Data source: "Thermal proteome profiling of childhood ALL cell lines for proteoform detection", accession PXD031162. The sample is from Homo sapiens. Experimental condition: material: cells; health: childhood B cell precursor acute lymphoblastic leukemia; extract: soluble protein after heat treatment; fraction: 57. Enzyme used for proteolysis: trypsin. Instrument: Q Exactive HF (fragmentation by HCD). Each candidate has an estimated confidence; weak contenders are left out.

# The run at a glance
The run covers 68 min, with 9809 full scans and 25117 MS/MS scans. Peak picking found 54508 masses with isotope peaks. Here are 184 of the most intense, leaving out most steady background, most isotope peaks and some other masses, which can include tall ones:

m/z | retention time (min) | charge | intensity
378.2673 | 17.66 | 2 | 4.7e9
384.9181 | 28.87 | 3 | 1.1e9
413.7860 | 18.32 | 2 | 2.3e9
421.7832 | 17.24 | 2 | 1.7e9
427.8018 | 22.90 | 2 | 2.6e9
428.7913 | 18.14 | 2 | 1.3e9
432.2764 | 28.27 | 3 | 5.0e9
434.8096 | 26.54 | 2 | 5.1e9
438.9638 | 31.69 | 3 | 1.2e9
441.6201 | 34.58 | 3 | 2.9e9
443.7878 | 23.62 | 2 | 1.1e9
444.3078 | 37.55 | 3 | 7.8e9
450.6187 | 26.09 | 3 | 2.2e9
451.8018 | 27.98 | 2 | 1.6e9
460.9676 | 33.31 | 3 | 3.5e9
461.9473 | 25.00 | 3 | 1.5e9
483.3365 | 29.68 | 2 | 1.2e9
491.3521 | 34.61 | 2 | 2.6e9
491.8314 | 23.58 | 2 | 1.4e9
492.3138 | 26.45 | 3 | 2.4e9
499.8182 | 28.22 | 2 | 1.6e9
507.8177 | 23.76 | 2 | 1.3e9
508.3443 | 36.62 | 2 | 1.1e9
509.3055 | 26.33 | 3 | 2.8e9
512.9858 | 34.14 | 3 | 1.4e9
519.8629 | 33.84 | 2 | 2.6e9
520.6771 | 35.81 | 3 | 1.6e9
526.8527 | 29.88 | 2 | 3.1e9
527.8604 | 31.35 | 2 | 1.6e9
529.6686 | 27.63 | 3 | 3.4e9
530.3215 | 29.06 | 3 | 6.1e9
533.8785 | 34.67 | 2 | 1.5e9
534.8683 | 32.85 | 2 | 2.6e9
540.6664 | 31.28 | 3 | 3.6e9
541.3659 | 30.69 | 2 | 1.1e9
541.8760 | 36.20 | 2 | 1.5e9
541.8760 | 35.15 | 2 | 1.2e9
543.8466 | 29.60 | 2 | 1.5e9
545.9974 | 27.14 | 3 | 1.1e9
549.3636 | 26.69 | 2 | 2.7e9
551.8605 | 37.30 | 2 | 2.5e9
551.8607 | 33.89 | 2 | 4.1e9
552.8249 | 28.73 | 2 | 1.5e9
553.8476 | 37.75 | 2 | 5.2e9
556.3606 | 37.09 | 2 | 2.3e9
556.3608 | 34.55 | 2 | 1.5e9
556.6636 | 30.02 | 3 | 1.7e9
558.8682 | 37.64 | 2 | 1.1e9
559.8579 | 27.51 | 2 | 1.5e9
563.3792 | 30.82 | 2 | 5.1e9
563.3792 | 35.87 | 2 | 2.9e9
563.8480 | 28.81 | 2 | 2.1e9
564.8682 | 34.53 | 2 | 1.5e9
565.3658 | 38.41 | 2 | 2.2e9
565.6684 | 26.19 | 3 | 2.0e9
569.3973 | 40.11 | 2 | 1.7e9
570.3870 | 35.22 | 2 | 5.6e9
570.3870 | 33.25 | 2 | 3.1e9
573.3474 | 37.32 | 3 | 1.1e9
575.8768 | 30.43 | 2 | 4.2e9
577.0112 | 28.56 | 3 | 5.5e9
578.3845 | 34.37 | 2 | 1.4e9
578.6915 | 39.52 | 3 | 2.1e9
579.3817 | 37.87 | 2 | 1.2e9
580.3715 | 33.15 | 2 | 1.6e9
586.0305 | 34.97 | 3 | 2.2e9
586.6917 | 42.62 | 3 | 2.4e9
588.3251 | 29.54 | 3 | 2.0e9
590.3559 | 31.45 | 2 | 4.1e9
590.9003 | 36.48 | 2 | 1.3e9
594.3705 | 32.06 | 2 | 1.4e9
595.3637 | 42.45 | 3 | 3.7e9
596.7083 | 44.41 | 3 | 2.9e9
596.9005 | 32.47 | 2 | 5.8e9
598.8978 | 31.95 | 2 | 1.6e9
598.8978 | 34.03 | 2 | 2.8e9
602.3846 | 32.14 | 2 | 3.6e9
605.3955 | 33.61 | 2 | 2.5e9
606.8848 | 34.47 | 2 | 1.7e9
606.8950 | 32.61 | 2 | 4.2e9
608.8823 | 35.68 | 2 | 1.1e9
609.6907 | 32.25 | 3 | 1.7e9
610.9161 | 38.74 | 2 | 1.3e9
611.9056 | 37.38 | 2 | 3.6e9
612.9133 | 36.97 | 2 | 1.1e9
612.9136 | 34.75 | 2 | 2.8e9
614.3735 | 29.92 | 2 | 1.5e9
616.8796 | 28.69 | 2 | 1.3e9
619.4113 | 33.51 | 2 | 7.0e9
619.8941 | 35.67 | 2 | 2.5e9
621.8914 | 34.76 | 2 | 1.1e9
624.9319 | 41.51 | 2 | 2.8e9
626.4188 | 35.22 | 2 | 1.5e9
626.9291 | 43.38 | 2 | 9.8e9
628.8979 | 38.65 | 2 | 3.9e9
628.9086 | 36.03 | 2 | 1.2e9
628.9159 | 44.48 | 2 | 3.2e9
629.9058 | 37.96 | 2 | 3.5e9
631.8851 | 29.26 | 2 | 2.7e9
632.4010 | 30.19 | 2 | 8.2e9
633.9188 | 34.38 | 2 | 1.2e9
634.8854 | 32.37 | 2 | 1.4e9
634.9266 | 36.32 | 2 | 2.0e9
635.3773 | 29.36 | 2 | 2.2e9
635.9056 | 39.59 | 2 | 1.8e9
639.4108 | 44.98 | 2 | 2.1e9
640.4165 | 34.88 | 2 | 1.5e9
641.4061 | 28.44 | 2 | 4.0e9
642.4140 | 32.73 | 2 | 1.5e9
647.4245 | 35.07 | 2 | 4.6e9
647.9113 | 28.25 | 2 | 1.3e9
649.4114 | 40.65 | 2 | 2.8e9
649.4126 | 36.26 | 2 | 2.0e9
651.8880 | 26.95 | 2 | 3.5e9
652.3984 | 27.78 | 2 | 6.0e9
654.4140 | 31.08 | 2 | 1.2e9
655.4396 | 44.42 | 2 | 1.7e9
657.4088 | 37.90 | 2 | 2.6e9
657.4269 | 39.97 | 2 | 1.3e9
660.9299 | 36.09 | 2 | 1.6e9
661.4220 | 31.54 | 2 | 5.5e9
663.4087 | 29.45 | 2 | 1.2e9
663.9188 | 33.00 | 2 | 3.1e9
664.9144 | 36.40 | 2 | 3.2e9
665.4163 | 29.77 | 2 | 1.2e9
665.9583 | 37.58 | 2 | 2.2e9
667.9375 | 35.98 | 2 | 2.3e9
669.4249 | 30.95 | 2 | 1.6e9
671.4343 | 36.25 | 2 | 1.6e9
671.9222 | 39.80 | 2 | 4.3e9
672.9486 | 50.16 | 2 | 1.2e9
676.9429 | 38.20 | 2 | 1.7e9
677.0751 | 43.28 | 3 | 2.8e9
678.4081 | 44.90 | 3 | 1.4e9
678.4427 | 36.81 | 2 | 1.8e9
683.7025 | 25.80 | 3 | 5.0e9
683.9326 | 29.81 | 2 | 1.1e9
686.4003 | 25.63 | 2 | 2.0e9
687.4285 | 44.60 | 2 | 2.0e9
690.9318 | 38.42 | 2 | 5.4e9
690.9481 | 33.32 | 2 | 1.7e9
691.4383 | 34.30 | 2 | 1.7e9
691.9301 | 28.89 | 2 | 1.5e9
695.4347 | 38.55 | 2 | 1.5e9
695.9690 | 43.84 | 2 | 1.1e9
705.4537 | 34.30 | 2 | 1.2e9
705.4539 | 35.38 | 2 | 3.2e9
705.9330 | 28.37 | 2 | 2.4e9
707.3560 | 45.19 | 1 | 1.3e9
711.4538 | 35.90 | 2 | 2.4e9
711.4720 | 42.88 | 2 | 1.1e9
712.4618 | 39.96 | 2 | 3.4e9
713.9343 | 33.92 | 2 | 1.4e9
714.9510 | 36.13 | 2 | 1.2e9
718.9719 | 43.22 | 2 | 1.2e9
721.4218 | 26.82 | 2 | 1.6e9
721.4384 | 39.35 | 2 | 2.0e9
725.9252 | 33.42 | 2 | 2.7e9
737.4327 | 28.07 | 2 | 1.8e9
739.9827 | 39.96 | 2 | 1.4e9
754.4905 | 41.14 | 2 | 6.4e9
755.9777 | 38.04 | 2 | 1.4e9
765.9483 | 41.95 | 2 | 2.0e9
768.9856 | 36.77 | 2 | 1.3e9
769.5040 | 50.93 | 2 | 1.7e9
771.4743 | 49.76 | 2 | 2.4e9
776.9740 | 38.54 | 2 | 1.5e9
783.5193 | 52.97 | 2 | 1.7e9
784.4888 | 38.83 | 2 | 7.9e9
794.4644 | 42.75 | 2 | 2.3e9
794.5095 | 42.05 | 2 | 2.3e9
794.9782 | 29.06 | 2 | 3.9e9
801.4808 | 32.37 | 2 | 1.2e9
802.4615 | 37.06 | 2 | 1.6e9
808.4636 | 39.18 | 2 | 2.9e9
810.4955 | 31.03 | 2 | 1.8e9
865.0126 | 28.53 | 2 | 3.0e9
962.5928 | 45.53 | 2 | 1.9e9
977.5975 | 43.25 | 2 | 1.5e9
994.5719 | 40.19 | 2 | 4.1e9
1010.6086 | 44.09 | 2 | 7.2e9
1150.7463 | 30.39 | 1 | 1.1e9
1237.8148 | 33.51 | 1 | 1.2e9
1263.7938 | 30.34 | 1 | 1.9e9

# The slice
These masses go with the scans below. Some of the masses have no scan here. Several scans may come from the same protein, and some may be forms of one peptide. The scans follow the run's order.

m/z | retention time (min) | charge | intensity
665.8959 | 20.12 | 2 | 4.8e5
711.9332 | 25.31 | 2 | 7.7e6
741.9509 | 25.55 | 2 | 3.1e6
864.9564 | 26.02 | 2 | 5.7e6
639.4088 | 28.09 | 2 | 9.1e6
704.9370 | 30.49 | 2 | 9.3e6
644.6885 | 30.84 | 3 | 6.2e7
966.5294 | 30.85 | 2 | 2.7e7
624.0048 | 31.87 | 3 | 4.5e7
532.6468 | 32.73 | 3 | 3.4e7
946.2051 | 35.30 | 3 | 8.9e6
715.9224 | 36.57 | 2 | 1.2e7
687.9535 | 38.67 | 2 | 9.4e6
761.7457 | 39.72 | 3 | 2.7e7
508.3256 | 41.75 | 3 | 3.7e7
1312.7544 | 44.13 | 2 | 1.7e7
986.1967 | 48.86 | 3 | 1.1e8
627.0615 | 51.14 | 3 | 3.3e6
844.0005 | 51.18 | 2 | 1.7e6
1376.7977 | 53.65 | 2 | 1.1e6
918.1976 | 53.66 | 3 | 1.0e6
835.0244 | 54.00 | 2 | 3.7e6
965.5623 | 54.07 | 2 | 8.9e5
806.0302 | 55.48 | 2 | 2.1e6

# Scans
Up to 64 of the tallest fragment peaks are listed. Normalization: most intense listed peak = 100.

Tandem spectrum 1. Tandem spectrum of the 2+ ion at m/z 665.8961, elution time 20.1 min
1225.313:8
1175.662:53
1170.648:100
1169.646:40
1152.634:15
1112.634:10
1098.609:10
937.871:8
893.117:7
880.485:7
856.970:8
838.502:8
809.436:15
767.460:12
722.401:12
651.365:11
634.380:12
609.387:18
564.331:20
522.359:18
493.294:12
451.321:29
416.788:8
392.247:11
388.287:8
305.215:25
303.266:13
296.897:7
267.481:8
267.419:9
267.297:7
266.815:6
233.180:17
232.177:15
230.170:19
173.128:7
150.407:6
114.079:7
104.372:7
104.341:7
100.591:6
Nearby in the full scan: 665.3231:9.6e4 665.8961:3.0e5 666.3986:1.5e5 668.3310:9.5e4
Matched peaks:
305.215: cleaved tag
392.247: b1
451.321: y1
493.294: b2
522.359: y2
564.331: b3
609.387: y3
651.365: b4
722.401: b5
767.460: y5
809.436: b6
838.502: y6
Assignment: [TMTpro]-STASASAK[TMTpro]
P(correct): 99%
Close rivals: none in contention

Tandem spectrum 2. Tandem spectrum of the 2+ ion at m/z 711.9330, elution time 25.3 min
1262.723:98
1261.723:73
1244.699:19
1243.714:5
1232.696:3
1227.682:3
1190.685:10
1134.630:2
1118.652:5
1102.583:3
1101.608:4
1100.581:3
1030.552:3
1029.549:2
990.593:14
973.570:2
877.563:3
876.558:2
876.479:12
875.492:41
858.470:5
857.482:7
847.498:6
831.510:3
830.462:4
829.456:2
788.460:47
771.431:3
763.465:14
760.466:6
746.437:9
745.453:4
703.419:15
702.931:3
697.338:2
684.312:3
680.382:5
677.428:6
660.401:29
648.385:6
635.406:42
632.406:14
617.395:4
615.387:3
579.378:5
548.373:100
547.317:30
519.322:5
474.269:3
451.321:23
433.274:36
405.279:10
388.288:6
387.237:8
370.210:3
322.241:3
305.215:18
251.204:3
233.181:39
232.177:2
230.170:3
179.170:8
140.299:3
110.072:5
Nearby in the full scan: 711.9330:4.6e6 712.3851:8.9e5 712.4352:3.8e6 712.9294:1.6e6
Matched peaks:
305.215: cleaved tag
405.279: a1
433.274: b1
451.321: y1
519.322: a2
547.317: b2
548.373: y2
617.395: y3-H2O
632.406: a3
635.406: y3
660.401: b3
702.931: prec-H2O²⁺
703.419: prec-NH3²⁺
745.453: y4-H2O
746.437: y4-NH3
760.466: a4
763.465: y4
771.431: b4-NH3
788.460: b4
847.498: a5
857.482: b5-H2O
858.470: b5-NH3
875.492: b5
973.570: y6-NH3
990.593: y6
Assignment: [TMTpro]-QNLQSPK[TMTpro]
P(correct): 99%
Close rivals: none in contention

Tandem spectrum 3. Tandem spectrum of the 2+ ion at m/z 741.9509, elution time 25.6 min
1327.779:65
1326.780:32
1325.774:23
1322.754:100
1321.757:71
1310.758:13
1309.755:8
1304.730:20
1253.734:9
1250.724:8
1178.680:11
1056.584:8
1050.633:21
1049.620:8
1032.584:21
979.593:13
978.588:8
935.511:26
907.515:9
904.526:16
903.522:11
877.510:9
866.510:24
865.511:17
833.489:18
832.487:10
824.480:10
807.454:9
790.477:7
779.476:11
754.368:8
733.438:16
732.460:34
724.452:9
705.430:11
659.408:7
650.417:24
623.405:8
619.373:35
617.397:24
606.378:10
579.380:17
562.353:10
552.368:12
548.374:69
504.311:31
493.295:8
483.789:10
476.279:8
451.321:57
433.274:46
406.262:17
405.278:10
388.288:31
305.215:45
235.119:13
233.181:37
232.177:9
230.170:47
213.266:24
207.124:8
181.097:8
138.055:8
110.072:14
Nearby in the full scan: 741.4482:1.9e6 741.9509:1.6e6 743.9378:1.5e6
Matched peaks:
305.215: cleaved tag
405.278: a1
433.274: b1
451.321: y1
504.311: b2
562.353: y2-NH3
579.380: y2
617.397: b3
650.417: y3
832.487: b5
833.489: b5 isotope
865.511: y5
866.510: y5 isotope
903.522: b6
904.526: b6 isotope
978.588: y6
979.593: y6 isotope
1049.620: y7
1050.633: y7 isotope
Assignment: [TMTpro]-QALSQAQK[TMTpro] via the M+1 peak
P(correct): 99%
Close rivals: none in contention

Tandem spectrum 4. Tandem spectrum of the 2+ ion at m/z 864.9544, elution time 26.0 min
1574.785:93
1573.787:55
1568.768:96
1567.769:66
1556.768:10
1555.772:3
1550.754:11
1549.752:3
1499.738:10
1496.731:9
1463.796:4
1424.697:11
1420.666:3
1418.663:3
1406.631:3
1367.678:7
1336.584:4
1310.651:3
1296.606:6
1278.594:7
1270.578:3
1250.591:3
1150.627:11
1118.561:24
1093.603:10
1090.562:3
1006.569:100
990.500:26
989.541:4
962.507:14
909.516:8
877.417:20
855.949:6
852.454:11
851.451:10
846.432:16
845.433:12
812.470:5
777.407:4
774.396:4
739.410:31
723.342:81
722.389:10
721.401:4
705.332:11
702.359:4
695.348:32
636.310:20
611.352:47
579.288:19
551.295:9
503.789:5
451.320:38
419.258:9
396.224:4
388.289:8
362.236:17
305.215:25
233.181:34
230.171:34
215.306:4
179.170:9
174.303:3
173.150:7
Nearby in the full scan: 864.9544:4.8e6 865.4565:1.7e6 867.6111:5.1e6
Matched peaks:
305.215: cleaved tag
362.236: b1
396.224: PGLQ internal
419.258: b2
451.320: y1
503.789: y6²⁺
551.295: a3
579.288: b3
611.352: y2
636.310: b4
695.348: a5
705.332: b5-H2O
721.401: y3-H2O
722.389: y3-NH3
723.342: b5
739.410: y3
855.949: prec-H2O²⁺
877.417: b7
909.516: y5
962.507: a8
989.541: y6-NH3
990.500: b8
1006.569: y6
1090.562: a9
1093.603: y7
1118.561: b9
1150.627: y8
1250.591: a10
1278.594: b10
1310.651: y9
1367.678: y10
Assignment: [TMTpro]-GGC[Carbamidomethyl]GSPGLQC[Carbamidomethyl]K[TMTpro]
P(correct): 99%
Close rivals: none in contention

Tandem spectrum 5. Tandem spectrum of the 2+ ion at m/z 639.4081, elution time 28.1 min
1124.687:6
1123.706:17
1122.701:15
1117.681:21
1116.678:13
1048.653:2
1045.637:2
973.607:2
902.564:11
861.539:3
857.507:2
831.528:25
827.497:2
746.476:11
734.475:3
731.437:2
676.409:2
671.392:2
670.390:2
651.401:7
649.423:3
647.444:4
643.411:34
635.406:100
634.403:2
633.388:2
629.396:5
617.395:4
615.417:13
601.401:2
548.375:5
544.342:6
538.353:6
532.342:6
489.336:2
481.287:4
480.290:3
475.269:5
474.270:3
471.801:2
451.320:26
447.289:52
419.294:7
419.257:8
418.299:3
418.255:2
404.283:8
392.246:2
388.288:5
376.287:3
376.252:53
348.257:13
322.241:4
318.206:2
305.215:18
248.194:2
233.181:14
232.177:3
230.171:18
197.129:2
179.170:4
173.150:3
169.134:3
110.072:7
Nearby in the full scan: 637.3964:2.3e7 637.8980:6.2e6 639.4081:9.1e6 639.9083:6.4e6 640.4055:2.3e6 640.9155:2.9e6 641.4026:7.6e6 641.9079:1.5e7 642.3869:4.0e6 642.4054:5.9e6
Matched peaks:
169.134: PV-CO internal
197.129: PV internal
305.215: cleaved tag
348.257: a1
376.252: b1
419.294: a2
447.289: b2
451.320: y1
538.353: y2
544.342: b3
615.417: a4
617.395: y3-H2O
635.406: y3
643.411: b4
734.475: y4
827.497: b6
831.528: y5
902.564: y6
Assignment: [TMTpro]-AAPVPSK[TMTpro]
P(correct): 99%
Close rivals: none in contention

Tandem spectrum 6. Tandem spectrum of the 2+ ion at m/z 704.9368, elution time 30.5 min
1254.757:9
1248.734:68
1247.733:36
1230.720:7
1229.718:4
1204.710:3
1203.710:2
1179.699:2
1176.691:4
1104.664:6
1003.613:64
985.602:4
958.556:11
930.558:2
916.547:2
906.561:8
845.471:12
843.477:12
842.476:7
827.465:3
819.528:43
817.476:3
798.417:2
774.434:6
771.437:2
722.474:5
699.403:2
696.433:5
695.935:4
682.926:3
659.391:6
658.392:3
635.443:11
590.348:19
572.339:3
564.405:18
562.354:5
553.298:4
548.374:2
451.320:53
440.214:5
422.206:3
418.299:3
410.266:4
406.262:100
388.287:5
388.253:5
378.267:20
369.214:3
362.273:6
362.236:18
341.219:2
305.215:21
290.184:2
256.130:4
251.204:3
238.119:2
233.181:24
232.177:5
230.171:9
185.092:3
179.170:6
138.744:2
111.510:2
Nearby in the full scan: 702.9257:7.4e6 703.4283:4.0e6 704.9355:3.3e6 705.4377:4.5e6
Matched peaks:
185.092: PS internal
238.119: PSA-H2O internal
256.130: PSA internal
305.215: cleaved tag
369.214: PSAI internal
378.267: a1
406.262: b1
410.266: y5²⁺
440.214: PSPSA internal
451.320: y1
553.298: PSPSAI internal
562.354: a3
564.405: y2
572.339: b3-H2O
590.348: b3
635.443: y3
695.935: prec-H2O²⁺
696.433: prec-H2O²⁺ isotope
722.474: y4
774.434: b5
817.476: a6
819.528: y5
827.465: b6-H2O
845.471: b6
906.561: y6
930.558: a7
958.556: b7
985.602: y7-H2O
1003.613: y7
Assignment: [TMTpro]-TPSPSAIK[TMTpro]
P(correct): 99%
Close rivals: none in contention

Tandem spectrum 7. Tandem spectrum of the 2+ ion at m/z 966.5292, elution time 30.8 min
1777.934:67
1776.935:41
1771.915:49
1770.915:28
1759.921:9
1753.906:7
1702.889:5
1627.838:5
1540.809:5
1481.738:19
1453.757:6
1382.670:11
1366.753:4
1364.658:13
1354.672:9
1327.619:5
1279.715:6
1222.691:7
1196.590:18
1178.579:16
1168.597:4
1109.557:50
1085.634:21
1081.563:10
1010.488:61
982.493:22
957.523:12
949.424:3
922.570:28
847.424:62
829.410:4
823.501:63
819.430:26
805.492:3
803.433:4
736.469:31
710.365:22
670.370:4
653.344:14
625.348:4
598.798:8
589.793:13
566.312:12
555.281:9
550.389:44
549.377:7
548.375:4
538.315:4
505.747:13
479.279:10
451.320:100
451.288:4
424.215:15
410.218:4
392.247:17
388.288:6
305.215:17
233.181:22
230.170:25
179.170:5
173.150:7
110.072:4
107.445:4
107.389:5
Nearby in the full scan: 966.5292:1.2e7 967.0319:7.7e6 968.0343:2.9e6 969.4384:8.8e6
Matched peaks:
110.072: imm(H)
305.215: cleaved tag
392.247: b1
424.215: b6²⁺
451.288: a2
451.320: y1
479.279: b2
505.747: b7²⁺
538.315: a3
550.389: y2
555.281: b8²⁺
566.312: b3
589.793: b9-H2O²⁺
598.798: b9²⁺
625.348: a4
653.344: b4
710.365: b5
736.469: y3
805.492: y4-H2O
819.430: a6
823.501: y4
829.410: b6-H2O
847.424: b6
922.570: y5
957.523: prec-H2O²⁺
982.493: a7
1010.488: b7
1081.563: a8
1085.634: y6
1109.557: b8
1168.597: a9
1178.579: b9-H2O
1196.590: b9
1222.691: y7
1279.715: y8
1354.672: a10
1364.658: b10-H2O
1366.753: y9
1382.670: b10
1481.738: b11
1540.809: y11
Assignment: [TMTpro]-SSSSGHYVSWVK[TMTpro]
P(correct): 99%
Close rivals: none in contention

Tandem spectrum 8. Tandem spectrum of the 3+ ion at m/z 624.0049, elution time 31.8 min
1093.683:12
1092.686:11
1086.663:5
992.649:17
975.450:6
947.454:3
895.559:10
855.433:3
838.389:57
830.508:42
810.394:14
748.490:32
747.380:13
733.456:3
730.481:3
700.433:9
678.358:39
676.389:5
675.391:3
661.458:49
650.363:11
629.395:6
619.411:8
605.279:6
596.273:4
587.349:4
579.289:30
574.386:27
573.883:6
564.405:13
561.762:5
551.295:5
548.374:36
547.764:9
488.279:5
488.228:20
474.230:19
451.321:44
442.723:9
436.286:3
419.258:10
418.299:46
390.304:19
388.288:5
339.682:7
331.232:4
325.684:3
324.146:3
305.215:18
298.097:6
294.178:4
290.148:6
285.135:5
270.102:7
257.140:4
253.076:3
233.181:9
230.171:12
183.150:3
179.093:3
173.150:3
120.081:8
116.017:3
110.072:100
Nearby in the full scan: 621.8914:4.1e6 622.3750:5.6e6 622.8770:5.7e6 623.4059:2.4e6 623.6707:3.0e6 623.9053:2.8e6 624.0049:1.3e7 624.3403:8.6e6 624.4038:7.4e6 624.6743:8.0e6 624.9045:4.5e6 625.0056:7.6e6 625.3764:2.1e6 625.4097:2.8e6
Matched peaks:
110.072: imm(H)
120.081: imm(F)
257.140: HF-CO internal
270.102: C[Carbamidomethyl]H-CO internal
285.135: HF internal
298.097: C[Carbamidomethyl]H internal
305.215: cleaved tag
331.232: y3²⁺
419.258: b1
451.321: y1
488.228: b5²⁺
551.295: a2
561.762: b6²⁺
564.405: y2
579.289: b2
596.273: b7-H2O²⁺
605.279: b7²⁺
650.363: a3
661.458: y3
678.358: b3
730.481: y4-H2O
748.490: y4
810.394: a4
838.389: b4
895.559: y5
947.454: a5
975.450: b5
Assignment: [TMTpro]-NC[Carbamidomethyl]VC[Carbamidomethyl]HFSPLK[TMTpro]
P(correct): 99%
Close rivals: none in contention

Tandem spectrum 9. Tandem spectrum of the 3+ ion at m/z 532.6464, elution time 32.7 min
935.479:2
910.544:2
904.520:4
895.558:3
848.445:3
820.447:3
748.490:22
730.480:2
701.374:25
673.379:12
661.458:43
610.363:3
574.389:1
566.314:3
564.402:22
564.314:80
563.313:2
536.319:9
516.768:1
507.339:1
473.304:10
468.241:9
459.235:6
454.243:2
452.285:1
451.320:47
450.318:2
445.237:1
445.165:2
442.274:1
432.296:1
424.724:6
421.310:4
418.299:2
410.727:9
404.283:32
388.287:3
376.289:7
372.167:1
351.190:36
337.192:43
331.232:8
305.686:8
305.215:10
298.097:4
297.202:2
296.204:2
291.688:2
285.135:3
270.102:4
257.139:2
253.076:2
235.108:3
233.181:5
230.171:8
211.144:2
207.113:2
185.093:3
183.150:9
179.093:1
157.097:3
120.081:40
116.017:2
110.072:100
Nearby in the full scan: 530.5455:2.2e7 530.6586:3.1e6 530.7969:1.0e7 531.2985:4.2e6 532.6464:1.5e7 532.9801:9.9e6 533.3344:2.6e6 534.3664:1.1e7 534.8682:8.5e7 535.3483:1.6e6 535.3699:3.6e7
Against scan 8, this peptide measures about 274.08 Da lighter. The peaks in common include that scan's y1, y2, y3, y3²⁺, y4 and y5. Moved by the same mass, divided by the ion's charge: scan 8's b3 to 404.283 (b1 here), b4 to 564.314 (b2 here), b5 to 701.374 (b3 here), b5²⁺ to 351.190 (b3²⁺ here), b6²⁺ to 424.724 (b4²⁺ here).
Matched peaks:
110.072: imm(H)
120.081: imm(F)
157.097: SP-CO internal
183.150: PL-CO internal
185.093: SP internal
207.113: FS-CO internal
211.144: PL internal
235.108: FS internal
257.139: HF-CO internal
270.102: C[Carbamidomethyl]H-CO internal
285.135: HF internal
298.097: C[Carbamidomethyl]H internal
305.215: cleaved tag
331.232: y3²⁺
351.190: b3²⁺
372.167: HFS internal
376.289: a1
404.283: b1
424.724: b4²⁺
445.165: C[Carbamidomethyl]HF internal
451.320: y1
459.235: b5-H2O²⁺
468.241: b5²⁺
516.768: b6²⁺
536.319: a2
564.314: b2
564.402: y2
661.458: y3
673.379: a3
701.374: b3
730.480: y4-H2O
748.490: y4
820.447: a4
848.445: b4
895.558: y5
935.479: b5
Assignment: [TMTpro]-VC[Carbamidomethyl]HFSPLK[TMTpro]
P(correct): 99%
Close rivals: none in contention

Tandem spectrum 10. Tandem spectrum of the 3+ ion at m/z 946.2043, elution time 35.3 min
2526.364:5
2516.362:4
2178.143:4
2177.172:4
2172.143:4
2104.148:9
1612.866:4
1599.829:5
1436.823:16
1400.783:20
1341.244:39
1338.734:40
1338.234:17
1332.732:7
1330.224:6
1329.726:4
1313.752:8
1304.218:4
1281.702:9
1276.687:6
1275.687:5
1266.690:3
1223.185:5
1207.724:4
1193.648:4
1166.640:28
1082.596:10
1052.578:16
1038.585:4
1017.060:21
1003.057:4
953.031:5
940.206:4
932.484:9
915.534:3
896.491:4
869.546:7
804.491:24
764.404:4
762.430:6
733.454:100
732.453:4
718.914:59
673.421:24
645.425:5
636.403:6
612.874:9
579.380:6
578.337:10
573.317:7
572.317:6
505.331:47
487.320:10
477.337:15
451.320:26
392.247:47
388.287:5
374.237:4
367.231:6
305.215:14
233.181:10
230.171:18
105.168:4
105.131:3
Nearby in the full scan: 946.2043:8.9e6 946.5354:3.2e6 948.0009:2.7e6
Matched peaks:
305.215: cleaved tag
367.231: y4²⁺
392.247: b1
451.320: y1
477.337: a2
487.320: b2-H2O
505.331: b2
579.380: y2
612.874: b9²⁺
636.403: y3
645.425: a4
673.421: b4
718.914: b11²⁺
733.454: y4
762.430: b12²⁺
804.491: y5
869.546: b6
896.491: b16²⁺
940.206: prec-H2O³⁺
953.031: b17²⁺
1017.060: b18²⁺
1052.578: b19²⁺
1082.596: y19²⁺
1166.640: y21²⁺
1193.648: b22²⁺
1207.724: b9-NH3
1223.185: y22²⁺
1313.752: y11
1400.783: y12
1436.823: b11
1612.866: y14
2104.148: b19
Assignment: [TMTpro]-SLPAPVAQRPDSPGGGLQAPGQK[TMTpro]
P(correct): 99%
Close rivals: none in contention

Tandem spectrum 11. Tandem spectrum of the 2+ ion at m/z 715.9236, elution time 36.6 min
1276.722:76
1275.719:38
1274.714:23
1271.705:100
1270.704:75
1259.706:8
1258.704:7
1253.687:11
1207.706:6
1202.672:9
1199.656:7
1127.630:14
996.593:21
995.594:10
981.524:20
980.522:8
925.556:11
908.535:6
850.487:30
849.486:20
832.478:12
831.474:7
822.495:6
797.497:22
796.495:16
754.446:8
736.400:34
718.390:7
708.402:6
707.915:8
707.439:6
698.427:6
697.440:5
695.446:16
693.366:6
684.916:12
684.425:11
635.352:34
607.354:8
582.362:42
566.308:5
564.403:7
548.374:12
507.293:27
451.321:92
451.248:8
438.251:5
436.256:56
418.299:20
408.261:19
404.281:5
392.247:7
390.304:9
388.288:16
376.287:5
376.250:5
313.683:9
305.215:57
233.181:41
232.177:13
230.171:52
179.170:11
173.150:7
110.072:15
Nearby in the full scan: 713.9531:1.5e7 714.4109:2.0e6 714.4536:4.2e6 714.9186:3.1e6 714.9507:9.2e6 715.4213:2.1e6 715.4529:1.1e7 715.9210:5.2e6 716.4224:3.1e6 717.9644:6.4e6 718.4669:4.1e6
Matched peaks:
305.215: cleaved tag
408.261: a1
436.256: b1
451.321: y1
507.293: b2
582.362: y2
607.354: a3
635.352: b3
695.446: y3
708.402: a4
718.390: b4-H2O
736.400: b4
796.495: y4
831.474: b5-H2O
849.486: b5
980.522: b6
995.594: y6
Assignment: [TMTpro]-MAQTIMK[TMTpro]
P(correct): 99%
Close rivals: none in contention

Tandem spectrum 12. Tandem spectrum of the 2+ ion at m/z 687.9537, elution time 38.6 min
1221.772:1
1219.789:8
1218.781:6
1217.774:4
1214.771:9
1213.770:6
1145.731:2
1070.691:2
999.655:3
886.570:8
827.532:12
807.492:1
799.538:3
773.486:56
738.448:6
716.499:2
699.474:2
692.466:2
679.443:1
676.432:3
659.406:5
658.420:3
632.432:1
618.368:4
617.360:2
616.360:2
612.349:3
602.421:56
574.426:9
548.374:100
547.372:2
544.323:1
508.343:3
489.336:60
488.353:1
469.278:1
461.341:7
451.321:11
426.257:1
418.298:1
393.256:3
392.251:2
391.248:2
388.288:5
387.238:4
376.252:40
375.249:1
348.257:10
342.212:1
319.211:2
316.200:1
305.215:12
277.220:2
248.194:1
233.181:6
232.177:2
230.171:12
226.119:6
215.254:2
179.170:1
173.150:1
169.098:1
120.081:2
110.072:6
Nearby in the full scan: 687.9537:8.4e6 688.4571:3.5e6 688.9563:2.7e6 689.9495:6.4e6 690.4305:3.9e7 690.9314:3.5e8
Matched peaks:
226.119: PQ internal
305.215: cleaved tag
348.257: a1
376.252: b1
451.321: y1
461.341: a2
489.336: b2
548.374: y2
574.426: a3
602.421: b3
658.420: y3-H2O
659.406: y3-NH3
676.432: y3
679.443: prec-NH3²⁺
699.474: b4
773.486: y4
799.538: a5
827.532: b5
886.570: y5
999.655: y6
Assignment: [TMTpro]-ALLPQPK[TMTpro]
P(correct): 99%
Close rivals: none in contention

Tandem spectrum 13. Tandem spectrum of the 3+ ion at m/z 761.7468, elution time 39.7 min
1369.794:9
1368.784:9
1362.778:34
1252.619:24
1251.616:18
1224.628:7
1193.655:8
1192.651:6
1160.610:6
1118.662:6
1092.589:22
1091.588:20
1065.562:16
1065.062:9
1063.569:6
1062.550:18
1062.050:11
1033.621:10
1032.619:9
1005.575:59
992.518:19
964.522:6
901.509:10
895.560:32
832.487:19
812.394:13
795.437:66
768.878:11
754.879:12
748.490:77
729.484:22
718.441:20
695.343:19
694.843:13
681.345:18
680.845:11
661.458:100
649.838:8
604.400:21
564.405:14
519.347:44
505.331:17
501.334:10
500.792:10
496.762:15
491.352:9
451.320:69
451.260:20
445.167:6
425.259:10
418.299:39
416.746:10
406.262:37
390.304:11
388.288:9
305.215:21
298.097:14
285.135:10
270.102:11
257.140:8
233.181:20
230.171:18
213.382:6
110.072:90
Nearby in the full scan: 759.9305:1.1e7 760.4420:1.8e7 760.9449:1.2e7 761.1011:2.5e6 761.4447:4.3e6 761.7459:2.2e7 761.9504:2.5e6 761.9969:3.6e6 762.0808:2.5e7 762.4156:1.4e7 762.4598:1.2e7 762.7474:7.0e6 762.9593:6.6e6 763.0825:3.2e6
Compared with scan 8, this peptide measures about 413.23 Da heavier. The peaks in common include that scan's y1, y2, y3, y4 and y5. Shifted by that mass, divided by the ion's charge: that scan's b1 to 832.487 (b5 here), b2 to 992.518 (b6 here), b3 to 1091.588 (b7 here), b4 to 1251.616 (b8 here), b5²⁺ to 694.843 (b9²⁺ here).
Matched peaks:
110.072: imm(H)
257.140: HF-CO internal
270.102: C[Carbamidomethyl]H-CO internal
285.135: HF internal
298.097: C[Carbamidomethyl]H internal
305.215: cleaved tag
390.304: a1
418.299: b1
445.167: C[Carbamidomethyl]HF internal
451.320: y1
505.331: b2
564.405: y2
604.400: b3
661.458: y3
694.843: b9²⁺
695.343: b9²⁺ isotope
718.441: b4
748.490: y4
832.487: b5
895.560: y5
964.522: a6
992.518: b6
1032.619: y6
1033.621: y6 isotope
1091.588: b7
1092.589: b7 isotope
1192.651: y7
1193.655: y7 isotope
1251.616: b8
1252.619: b8 isotope
Assignment: [TMTpro]-ISVNNC[Carbamidomethyl]VC[Carbamidomethyl]HFSPLK[TMTpro]
P(correct): 99%
Close rivals: none in contention

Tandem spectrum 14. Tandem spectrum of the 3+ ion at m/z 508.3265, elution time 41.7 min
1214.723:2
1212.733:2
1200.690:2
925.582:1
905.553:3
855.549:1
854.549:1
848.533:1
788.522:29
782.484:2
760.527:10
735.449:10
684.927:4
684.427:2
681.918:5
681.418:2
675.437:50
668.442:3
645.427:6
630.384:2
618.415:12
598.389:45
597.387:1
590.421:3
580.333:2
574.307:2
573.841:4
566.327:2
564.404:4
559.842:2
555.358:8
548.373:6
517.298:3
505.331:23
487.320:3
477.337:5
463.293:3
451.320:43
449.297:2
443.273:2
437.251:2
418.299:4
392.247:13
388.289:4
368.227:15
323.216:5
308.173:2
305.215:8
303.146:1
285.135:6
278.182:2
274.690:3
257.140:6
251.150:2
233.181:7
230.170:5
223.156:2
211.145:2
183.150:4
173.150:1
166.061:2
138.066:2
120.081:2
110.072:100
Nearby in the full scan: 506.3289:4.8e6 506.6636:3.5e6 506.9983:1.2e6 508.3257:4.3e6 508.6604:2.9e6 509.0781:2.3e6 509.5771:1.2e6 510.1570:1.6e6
Matched peaks:
110.072: imm(H)
120.081: imm(F)
223.156: LH-CO internal
251.150: LH internal
257.140: HF-CO internal
285.135: HF internal
305.215: cleaved tag
308.173: GLH internal
368.227: y3²⁺
392.247: b1
451.320: y1
463.293: b6²⁺
477.337: a2
487.320: b2-H2O
505.331: b2
590.421: a3
598.389: y2
618.415: b3
675.437: b4
735.449: y3
760.527: a5
788.522: b5
848.533: y4
905.553: y5
925.582: b6
Assignment: [TMTpro]-SLIGLHFK[TMTpro]
P(correct): 99%
Close rivals: none in contention

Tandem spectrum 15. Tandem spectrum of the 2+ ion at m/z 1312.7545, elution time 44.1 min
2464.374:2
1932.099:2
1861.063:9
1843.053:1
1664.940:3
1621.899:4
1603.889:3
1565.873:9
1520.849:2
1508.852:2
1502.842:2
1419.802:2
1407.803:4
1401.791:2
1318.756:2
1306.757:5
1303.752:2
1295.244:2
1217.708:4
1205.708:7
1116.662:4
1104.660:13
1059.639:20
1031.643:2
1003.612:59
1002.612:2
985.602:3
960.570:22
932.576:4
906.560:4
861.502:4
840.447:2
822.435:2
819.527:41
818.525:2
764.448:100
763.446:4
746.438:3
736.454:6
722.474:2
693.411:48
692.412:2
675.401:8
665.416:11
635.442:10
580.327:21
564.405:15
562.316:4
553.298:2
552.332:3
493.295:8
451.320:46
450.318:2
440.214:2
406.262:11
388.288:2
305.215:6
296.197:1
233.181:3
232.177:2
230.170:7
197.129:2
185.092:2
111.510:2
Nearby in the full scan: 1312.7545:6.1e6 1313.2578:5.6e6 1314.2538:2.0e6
Against scan 6, this peptide measures about 1215.64 Da heavier. Shared peaks include scan 6's b1, y1, y2, y3, y4, y5, y6 and y7.
Matched peaks:
185.092: PS internal
197.129: PV internal
296.197: PVV internal
305.215: cleaved tag
406.262: b1
440.214: PSPSA internal
451.320: y1
493.295: b2
552.332: a3
553.298: PSPSAI internal
562.316: b3-H2O
564.405: y2
580.327: b3
635.442: y3
665.416: a4
675.401: b4-H2O
693.411: b4
722.474: y4
736.454: a5
746.438: b5-H2O
764.448: b5
819.527: y5
861.502: b6
906.560: y6
932.576: a7
960.570: b7
985.602: y7-H2O
1003.612: y7
1031.643: a8
1059.639: b8
1104.660: y8
1116.662: b9
1205.708: y9
1217.708: b10
1303.752: prec-H2O²⁺
1306.757: y10
1318.756: b11
1401.791: b12-H2O
1407.803: y11
1419.802: b12
1502.842: b13-H2O
1508.852: y12
1520.849: b13
1565.873: y13
1603.889: b14-H2O
1621.899: b14
1664.940: y14
1843.053: y16-H2O
1861.063: y16
1932.099: y17
Assignment: [TMTpro]-TSSLAPVVGTTTTTPSPSAIK[TMTpro]
P(correct): 99%
Close rivals: none in contention

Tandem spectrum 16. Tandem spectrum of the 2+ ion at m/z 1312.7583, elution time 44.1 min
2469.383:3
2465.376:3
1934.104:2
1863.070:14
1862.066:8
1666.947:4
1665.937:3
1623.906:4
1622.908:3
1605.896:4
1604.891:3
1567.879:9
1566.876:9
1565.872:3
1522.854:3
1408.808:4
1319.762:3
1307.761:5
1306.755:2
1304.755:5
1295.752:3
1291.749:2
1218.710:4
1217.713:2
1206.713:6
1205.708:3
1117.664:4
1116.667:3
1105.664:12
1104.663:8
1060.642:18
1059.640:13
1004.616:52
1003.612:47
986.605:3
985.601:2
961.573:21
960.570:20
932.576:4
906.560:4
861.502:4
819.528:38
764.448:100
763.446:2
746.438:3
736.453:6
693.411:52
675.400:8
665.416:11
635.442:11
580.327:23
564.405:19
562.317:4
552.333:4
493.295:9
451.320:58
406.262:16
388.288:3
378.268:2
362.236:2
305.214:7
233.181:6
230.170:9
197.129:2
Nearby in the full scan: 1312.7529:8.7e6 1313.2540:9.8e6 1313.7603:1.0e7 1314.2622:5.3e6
The same precursor as scan 15 and at about the same time. Shared peaks include that scan's y3, y5, y6, y7, y8, y9, y10 and y13.
Matched peaks:
197.129: PV internal
305.214: cleaved tag
378.268: a1
406.262: b1
451.320: y1
493.295: b2
552.333: a3
562.317: b3-H2O
564.405: y2
580.327: b3
635.442: y3
665.416: a4
675.400: b4-H2O
693.411: b4
736.453: a5
746.438: b5-H2O
764.448: b5
819.528: y5
861.502: b6
906.560: y6
932.576: a7
960.570: b7
961.573: b7 isotope
985.601: y7-H2O
1003.612: y7
1004.616: y7 isotope
1059.640: b8
1104.663: y8
1116.667: b9
1117.664: b9 isotope
1205.708: y9
1217.713: b10
1306.755: y10
1565.872: y13
Assignment: [TMTpro]-TSSLAPVVGTTTTTPSPSAIK[TMTpro]
P(correct): 99%
Close rivals: none in contention

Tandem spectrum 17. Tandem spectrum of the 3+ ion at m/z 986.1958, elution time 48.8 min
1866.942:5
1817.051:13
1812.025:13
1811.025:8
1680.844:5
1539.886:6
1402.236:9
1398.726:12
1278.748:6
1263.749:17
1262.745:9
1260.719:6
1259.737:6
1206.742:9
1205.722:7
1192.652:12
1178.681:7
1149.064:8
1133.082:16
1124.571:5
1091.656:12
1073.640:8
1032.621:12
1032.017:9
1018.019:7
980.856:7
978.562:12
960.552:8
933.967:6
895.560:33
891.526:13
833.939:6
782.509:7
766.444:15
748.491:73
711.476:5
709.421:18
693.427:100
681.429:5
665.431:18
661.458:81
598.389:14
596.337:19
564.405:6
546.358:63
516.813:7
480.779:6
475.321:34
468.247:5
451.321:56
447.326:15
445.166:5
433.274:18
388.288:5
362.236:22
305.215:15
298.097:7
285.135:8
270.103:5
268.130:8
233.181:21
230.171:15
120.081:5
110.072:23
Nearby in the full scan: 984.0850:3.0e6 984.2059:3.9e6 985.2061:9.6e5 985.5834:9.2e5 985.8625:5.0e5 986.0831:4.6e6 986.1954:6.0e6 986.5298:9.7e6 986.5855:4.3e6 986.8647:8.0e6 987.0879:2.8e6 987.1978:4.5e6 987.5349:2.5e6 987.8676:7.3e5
Against scan 13, the neutral mass is about 673.35 Da heavier. Shared peaks include that scan's y1, y2, y3, y4, y5, y6 and y7. Shifted by that mass: scan 13's b2 to 1178.681 (b9 here).
Matched peaks:
110.072: imm(H)
120.081: imm(F)
270.103: C[Carbamidomethyl]H-CO internal
285.135: HF internal
298.097: C[Carbamidomethyl]H internal
305.215: cleaved tag
362.236: b1
445.166: C[Carbamidomethyl]HF internal
447.326: a2
451.321: y1
475.321: b2
516.813: y6²⁺
546.358: b3
564.405: y2
661.458: y3
665.431: a4
693.427: b4
748.491: y4
891.526: b6
895.560: y5
960.552: b7-H2O
978.562: b7
1032.621: y6
1073.640: b8-H2O
1178.681: b9
1192.652: y7
1259.737: b10-H2O
Assignment: [TMTpro]-GIAFPTSISVNNC[Carbamidomethyl]VC[Carbamidomethyl]HFSPLK[TMTpro]
P(correct): 99%
Close rivals: none in contention

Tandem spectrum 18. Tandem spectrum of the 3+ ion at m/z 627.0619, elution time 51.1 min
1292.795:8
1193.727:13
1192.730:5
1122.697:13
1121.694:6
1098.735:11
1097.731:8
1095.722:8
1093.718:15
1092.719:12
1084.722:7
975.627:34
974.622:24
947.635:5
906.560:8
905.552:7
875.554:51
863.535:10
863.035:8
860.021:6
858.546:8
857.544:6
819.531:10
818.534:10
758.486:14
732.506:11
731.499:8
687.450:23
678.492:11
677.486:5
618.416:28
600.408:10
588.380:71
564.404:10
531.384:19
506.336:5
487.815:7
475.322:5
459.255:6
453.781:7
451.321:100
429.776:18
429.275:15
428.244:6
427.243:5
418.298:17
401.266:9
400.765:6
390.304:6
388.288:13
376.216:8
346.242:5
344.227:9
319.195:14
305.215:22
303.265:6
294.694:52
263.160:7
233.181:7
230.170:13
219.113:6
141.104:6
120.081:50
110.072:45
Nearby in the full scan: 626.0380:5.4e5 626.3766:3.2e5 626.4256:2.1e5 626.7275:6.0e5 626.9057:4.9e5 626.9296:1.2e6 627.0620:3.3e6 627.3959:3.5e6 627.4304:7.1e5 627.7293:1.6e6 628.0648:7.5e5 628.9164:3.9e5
Matched peaks:
110.072: imm(H)
120.081: imm(F)
219.113: FA internal
294.694: y2²⁺
305.215: cleaved tag
344.227: y3²⁺
390.304: a1
418.298: b1
451.321: y1
531.384: b2
588.380: y2
600.408: b3-H2O
618.416: b3
687.450: y3
731.499: b4
758.486: y4
818.534: b5
819.531: b5 isotope
857.544: b6-H2O
875.554: b6
905.552: y5
974.622: b7
1121.694: b8
1192.730: b9
Assignment: [TMTpro]-LLSLSGVFAVHK[TMTpro]
P(correct): 99%
Close rivals: none in contention

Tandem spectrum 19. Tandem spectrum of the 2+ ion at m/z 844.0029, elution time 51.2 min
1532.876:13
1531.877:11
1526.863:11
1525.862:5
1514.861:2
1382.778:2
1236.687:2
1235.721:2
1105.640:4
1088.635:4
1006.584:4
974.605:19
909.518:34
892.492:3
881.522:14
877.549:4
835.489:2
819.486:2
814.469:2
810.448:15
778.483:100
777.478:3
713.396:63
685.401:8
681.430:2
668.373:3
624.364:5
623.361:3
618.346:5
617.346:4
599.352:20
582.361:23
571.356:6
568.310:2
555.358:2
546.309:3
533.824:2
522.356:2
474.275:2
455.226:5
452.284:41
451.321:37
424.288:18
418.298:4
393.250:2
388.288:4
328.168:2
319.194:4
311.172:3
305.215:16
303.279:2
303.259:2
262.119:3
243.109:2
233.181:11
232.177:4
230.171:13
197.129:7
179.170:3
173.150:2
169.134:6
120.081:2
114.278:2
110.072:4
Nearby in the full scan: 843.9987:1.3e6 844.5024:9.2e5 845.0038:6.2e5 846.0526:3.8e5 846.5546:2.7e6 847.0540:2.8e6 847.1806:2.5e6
Matched peaks:
120.081: imm(F)
169.134: PV-CO internal
197.129: PV internal
262.119: FN internal
305.215: cleaved tag
311.172: NPV internal
328.168: PVM internal
393.250: PVPV internal
424.288: a1
451.321: y1
452.284: b1
571.356: a2
582.361: y2
599.352: b2
681.430: y3
685.401: a3
713.396: b3
778.483: y4
810.448: b4
835.489: prec-NH3²⁺
877.549: y5
881.522: a5
892.492: b5-NH3
909.518: b5
974.605: y6
1105.640: b7
1235.721: y8
1236.687: b8
Assignment: [TMTpro]-FFNPVPVMK[TMTpro]
P(correct): 99%
Close rivals: none in contention

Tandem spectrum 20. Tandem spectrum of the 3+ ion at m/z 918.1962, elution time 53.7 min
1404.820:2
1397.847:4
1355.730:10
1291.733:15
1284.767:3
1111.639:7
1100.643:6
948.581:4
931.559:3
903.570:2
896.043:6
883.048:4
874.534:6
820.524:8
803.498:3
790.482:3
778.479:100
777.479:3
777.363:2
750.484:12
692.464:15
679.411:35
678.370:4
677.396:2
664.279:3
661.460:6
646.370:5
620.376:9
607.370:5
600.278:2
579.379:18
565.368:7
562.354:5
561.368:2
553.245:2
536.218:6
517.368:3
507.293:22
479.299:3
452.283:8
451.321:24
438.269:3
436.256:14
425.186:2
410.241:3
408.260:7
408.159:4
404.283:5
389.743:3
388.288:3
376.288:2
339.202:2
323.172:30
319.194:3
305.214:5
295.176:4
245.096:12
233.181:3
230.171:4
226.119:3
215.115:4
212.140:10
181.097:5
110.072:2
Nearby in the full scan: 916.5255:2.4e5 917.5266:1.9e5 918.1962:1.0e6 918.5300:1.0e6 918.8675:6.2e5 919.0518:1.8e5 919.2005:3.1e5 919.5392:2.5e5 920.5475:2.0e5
Matched peaks:
226.119: PQ internal
245.096: PM[Oxidation] internal
305.214: cleaved tag
323.172: PPQ internal
339.202: PQI internal
408.159: PM[Oxidation]Y internal
410.241: PQIA internal
436.256: PPQI internal
451.321: y1
452.283: b1
507.293: PPQIA internal
536.218: PM[Oxidation]YQ internal
561.368: y2-H2O
562.354: y2-NH3
565.368: b2
579.379: y2
620.376: PPQIAL internal
646.370: y8-CH4SO²⁺
664.279: PM[Oxidation]YQQ internal
678.370: y8²⁺
679.411: b3
692.464: y3
750.484: a4
777.363: PM[Oxidation]YQQL internal
778.479: b4
803.498: y4-NH3
820.524: y4
931.559: y5-NH3
948.581: y5
1100.643: b7
1111.639: y6
1284.767: b9
1291.733: y8-CH4SO
1355.730: y8
1397.847: b10
1404.820: y9-CH4SO
Assignment: [TMTpro]-FINVPPQIALPM[Oxidation]YQQLQK[TMTpro]
P(correct): 99%
Close rivals: none in contention

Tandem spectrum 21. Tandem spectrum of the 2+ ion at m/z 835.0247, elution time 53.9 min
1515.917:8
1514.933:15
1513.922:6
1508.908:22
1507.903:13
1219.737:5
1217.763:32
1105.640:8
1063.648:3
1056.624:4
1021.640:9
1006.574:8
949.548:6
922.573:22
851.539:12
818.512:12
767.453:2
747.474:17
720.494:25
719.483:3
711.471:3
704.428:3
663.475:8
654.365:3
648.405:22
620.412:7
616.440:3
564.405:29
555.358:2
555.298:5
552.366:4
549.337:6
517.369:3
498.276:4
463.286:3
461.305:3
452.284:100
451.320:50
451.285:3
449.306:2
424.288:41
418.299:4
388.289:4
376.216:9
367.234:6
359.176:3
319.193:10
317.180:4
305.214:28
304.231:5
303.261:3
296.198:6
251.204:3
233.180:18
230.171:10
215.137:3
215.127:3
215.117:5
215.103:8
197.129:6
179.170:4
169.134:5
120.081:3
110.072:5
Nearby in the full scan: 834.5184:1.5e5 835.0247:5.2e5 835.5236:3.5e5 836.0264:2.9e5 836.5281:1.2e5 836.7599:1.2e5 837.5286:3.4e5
Matched peaks:
120.081: imm(F)
169.134: PV-CO internal
197.129: PV internal
296.198: PVV internal
305.214: cleaved tag
359.176: VAMG internal
367.234: PVVA internal
424.288: a1
451.320: y1
452.284: b1
498.276: PVVAM internal
549.337: b2
555.298: PVVAMG internal
564.405: y2
620.412: a3
648.405: b3
663.475: y3
719.483: a4
720.494: y4
747.474: b4
818.512: b5
851.539: y5
922.573: y6
949.548: b6
1006.574: b7
1021.640: y7
1105.640: b8
1217.763: y9
Assignment: [TMTpro]-FPVVAMGVLK[TMTpro]
P(correct): 99%
Close rivals: none in contention

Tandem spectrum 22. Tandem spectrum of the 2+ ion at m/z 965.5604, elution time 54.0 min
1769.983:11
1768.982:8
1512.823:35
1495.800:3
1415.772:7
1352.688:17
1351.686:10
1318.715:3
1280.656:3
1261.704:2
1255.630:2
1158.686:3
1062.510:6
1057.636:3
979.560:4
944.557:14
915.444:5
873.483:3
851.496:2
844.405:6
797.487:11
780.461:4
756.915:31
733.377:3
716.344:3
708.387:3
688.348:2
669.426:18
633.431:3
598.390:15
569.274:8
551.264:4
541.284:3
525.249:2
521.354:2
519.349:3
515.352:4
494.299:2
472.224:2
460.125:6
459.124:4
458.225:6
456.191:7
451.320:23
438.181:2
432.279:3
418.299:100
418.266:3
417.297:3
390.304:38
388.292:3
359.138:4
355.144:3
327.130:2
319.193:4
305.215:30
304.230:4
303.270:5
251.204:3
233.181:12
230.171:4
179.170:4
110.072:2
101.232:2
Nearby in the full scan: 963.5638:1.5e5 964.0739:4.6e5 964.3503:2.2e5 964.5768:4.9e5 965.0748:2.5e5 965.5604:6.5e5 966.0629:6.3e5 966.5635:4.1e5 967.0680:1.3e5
Matched peaks:
305.215: cleaved tag
355.144: PPC[Carbamidomethyl] internal
359.138: PC[Carbamidomethyl]T internal
390.304: a1
418.299: b1
451.320: y1
456.191: PPC[Carbamidomethyl]T internal
472.224: PC[Carbamidomethyl]TI internal
515.352: b2
569.274: PPC[Carbamidomethyl]TI internal
598.390: y2
669.426: y3
708.387: y9²⁺
716.344: PPC[Carbamidomethyl]TIF internal
756.915: y10²⁺
780.461: y4-NH3
797.487: y4
873.483: b5
944.557: y5
1057.636: y6
1158.686: y7
1261.704: b8
1318.715: y8
1415.772: y9
1495.800: y10-NH3
1512.823: y10
Assignment: [TMTpro]-LPPC[Carbamidomethyl]TIFQAFK[TMTpro]
P(correct): 99%
Close rivals: none in contention

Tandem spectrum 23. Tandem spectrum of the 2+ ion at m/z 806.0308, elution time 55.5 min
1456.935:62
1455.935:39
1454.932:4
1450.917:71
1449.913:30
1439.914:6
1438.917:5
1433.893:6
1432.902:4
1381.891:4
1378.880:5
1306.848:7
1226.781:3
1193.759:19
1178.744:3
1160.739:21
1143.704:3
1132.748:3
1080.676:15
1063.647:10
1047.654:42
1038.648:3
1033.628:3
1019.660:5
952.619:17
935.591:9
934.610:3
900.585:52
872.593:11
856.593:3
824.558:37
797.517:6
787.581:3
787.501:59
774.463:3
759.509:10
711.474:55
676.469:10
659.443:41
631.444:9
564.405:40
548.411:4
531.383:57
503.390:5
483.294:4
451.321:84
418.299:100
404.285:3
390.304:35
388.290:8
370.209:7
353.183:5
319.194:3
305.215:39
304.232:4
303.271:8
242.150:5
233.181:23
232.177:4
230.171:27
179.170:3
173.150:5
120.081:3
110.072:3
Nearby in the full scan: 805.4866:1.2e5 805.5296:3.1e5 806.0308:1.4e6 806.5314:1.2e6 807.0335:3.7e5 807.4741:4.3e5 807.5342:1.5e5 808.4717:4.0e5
Matched peaks:
120.081: imm(F)
242.150: LQ internal
305.215: cleaved tag
370.209: LQQ internal
390.304: a1
418.299: b1
451.321: y1
483.294: LQQL internal
503.390: a2
531.383: b2
564.405: y2
631.444: a3
659.443: b3
711.474: y3
759.509: a4
787.501: b4
797.517: prec-NH3²⁺
824.558: y4
872.593: a5
900.585: b5
935.591: y5-NH3
952.619: y5
1019.660: a6
1047.654: b6
1063.647: y6-NH3
1080.676: y6
1132.748: a7
1143.704: b7-NH3
1160.739: b7
1193.759: y7
Assignment: [TMTpro]-LLQQLFLK[TMTpro]
P(correct): 99%
Close rivals: none in contention

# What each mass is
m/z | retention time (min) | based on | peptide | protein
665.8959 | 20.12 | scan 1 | [TMTpro]-STASASAK[TMTpro] | HADH
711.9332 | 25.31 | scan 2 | [TMTpro]-QNLQSPK[TMTpro] | NOS1
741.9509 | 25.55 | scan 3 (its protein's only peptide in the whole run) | [TMTpro]-QALSQAQK[TMTpro] via the M+1 peak | TMF1 (rests on one peptide)
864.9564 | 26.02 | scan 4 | [TMTpro]-GGC[Carbamidomethyl]GSPGLQC[Carbamidomethyl]K[TMTpro] | PRAG1
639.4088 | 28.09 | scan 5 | [TMTpro]-AAPVPSK[TMTpro] | PRAG1
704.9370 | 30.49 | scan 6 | [TMTpro]-TPSPSAIK[TMTpro] | PRCC
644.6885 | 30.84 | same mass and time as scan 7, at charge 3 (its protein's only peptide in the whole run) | [TMTpro]-SSSSGHYVSWVK[TMTpro] | USP14 (rests on one peptide)
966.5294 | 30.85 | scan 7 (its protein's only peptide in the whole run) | [TMTpro]-SSSSGHYVSWVK[TMTpro] | USP14 (rests on one peptide)
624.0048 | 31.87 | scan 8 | [TMTpro]-NC[Carbamidomethyl]VC[Carbamidomethyl]HFSPLK[TMTpro] | PA2G4
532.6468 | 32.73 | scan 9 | [TMTpro]-VC[Carbamidomethyl]HFSPLK[TMTpro] | PA2G4
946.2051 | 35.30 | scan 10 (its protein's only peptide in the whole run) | [TMTpro]-SLPAPVAQRPDSPGGGLQAPGQK[TMTpro] | HABP4 (rests on one peptide)
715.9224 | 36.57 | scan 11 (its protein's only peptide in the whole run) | [TMTpro]-MAQTIMK[TMTpro] | ATP6V1D (rests on one peptide)
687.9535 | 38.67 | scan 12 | [TMTpro]-ALLPQPK[TMTpro] | PRCC
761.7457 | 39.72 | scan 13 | [TMTpro]-ISVNNC[Carbamidomethyl]VC[Carbamidomethyl]HFSPLK[TMTpro] | PA2G4
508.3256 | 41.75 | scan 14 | [TMTpro]-SLIGLHFK[TMTpro] | MAGOHB (or a close relative)
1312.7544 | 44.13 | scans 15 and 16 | [TMTpro]-TSSLAPVVGTTTTTPSPSAIK[TMTpro] | PRCC
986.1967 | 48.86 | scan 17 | [TMTpro]-GIAFPTSISVNNC[Carbamidomethyl]VC[Carbamidomethyl]HFSPLK[TMTpro] | PA2G4
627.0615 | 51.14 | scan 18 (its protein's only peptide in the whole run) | [TMTpro]-LLSLSGVFAVHK[TMTpro] | TRUB1 (rests on one peptide)
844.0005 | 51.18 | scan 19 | [TMTpro]-FFNPVPVMK[TMTpro] | HADH
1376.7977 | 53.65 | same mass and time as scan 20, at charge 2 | [TMTpro]-FINVPPQIALPM[Oxidation]YQQLQK[TMTpro] | BCCIP
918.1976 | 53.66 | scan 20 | [TMTpro]-FINVPPQIALPM[Oxidation]YQQLQK[TMTpro] | BCCIP
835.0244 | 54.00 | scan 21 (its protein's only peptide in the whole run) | [TMTpro]-FPVVAMGVLK[TMTpro] | NELFCD (rests on one peptide)
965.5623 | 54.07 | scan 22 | [TMTpro]-LPPC[Carbamidomethyl]TIFQAFK[TMTpro] | NOS1
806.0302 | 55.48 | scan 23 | [TMTpro]-LLQQLFLK[TMTpro] | BCCIP

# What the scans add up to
- Scans 1 and 19: 2 peptides of Hydroxyacyl-coenzyme A dehydrogenase, mitochondrial (HADH, Q16836). These scans cover residues 16-23 and 171-179 of its 314 residues.
- Scans 2 and 22: 2 peptides of Nitric oxide synthase 1 (NOS1, P29475). These scans cover residues 1006-1012 and 1090-1100 of its 1434 residues.
- Scans 4 and 5: 2 peptides of Inactive tyrosine-protein kinase PRAG1 (PRAG1, Q86YV5). These scans cover residues 422-428 and 903-913 of its 1406 residues.
- Scans 6, 12, 15 and 16: 3 peptides of Proline-rich protein PRCC (PRCC, Q92733). These scans cover residues 182-188 and 226-246 of its 491 residues.
- Scans 8, 9, 13 and 17: 4 peptides of Proliferation-associated protein 2G4 (PA2G4, Q9UQ80). These scans cover residues 73-93 of its 394 residues.
- Scans 20 and 23: 2 peptides of BRCA2 and CDKN1A-interacting protein (BCCIP, Q9P287). These scans cover residues 77-84 and 184-201 of its 314 residues.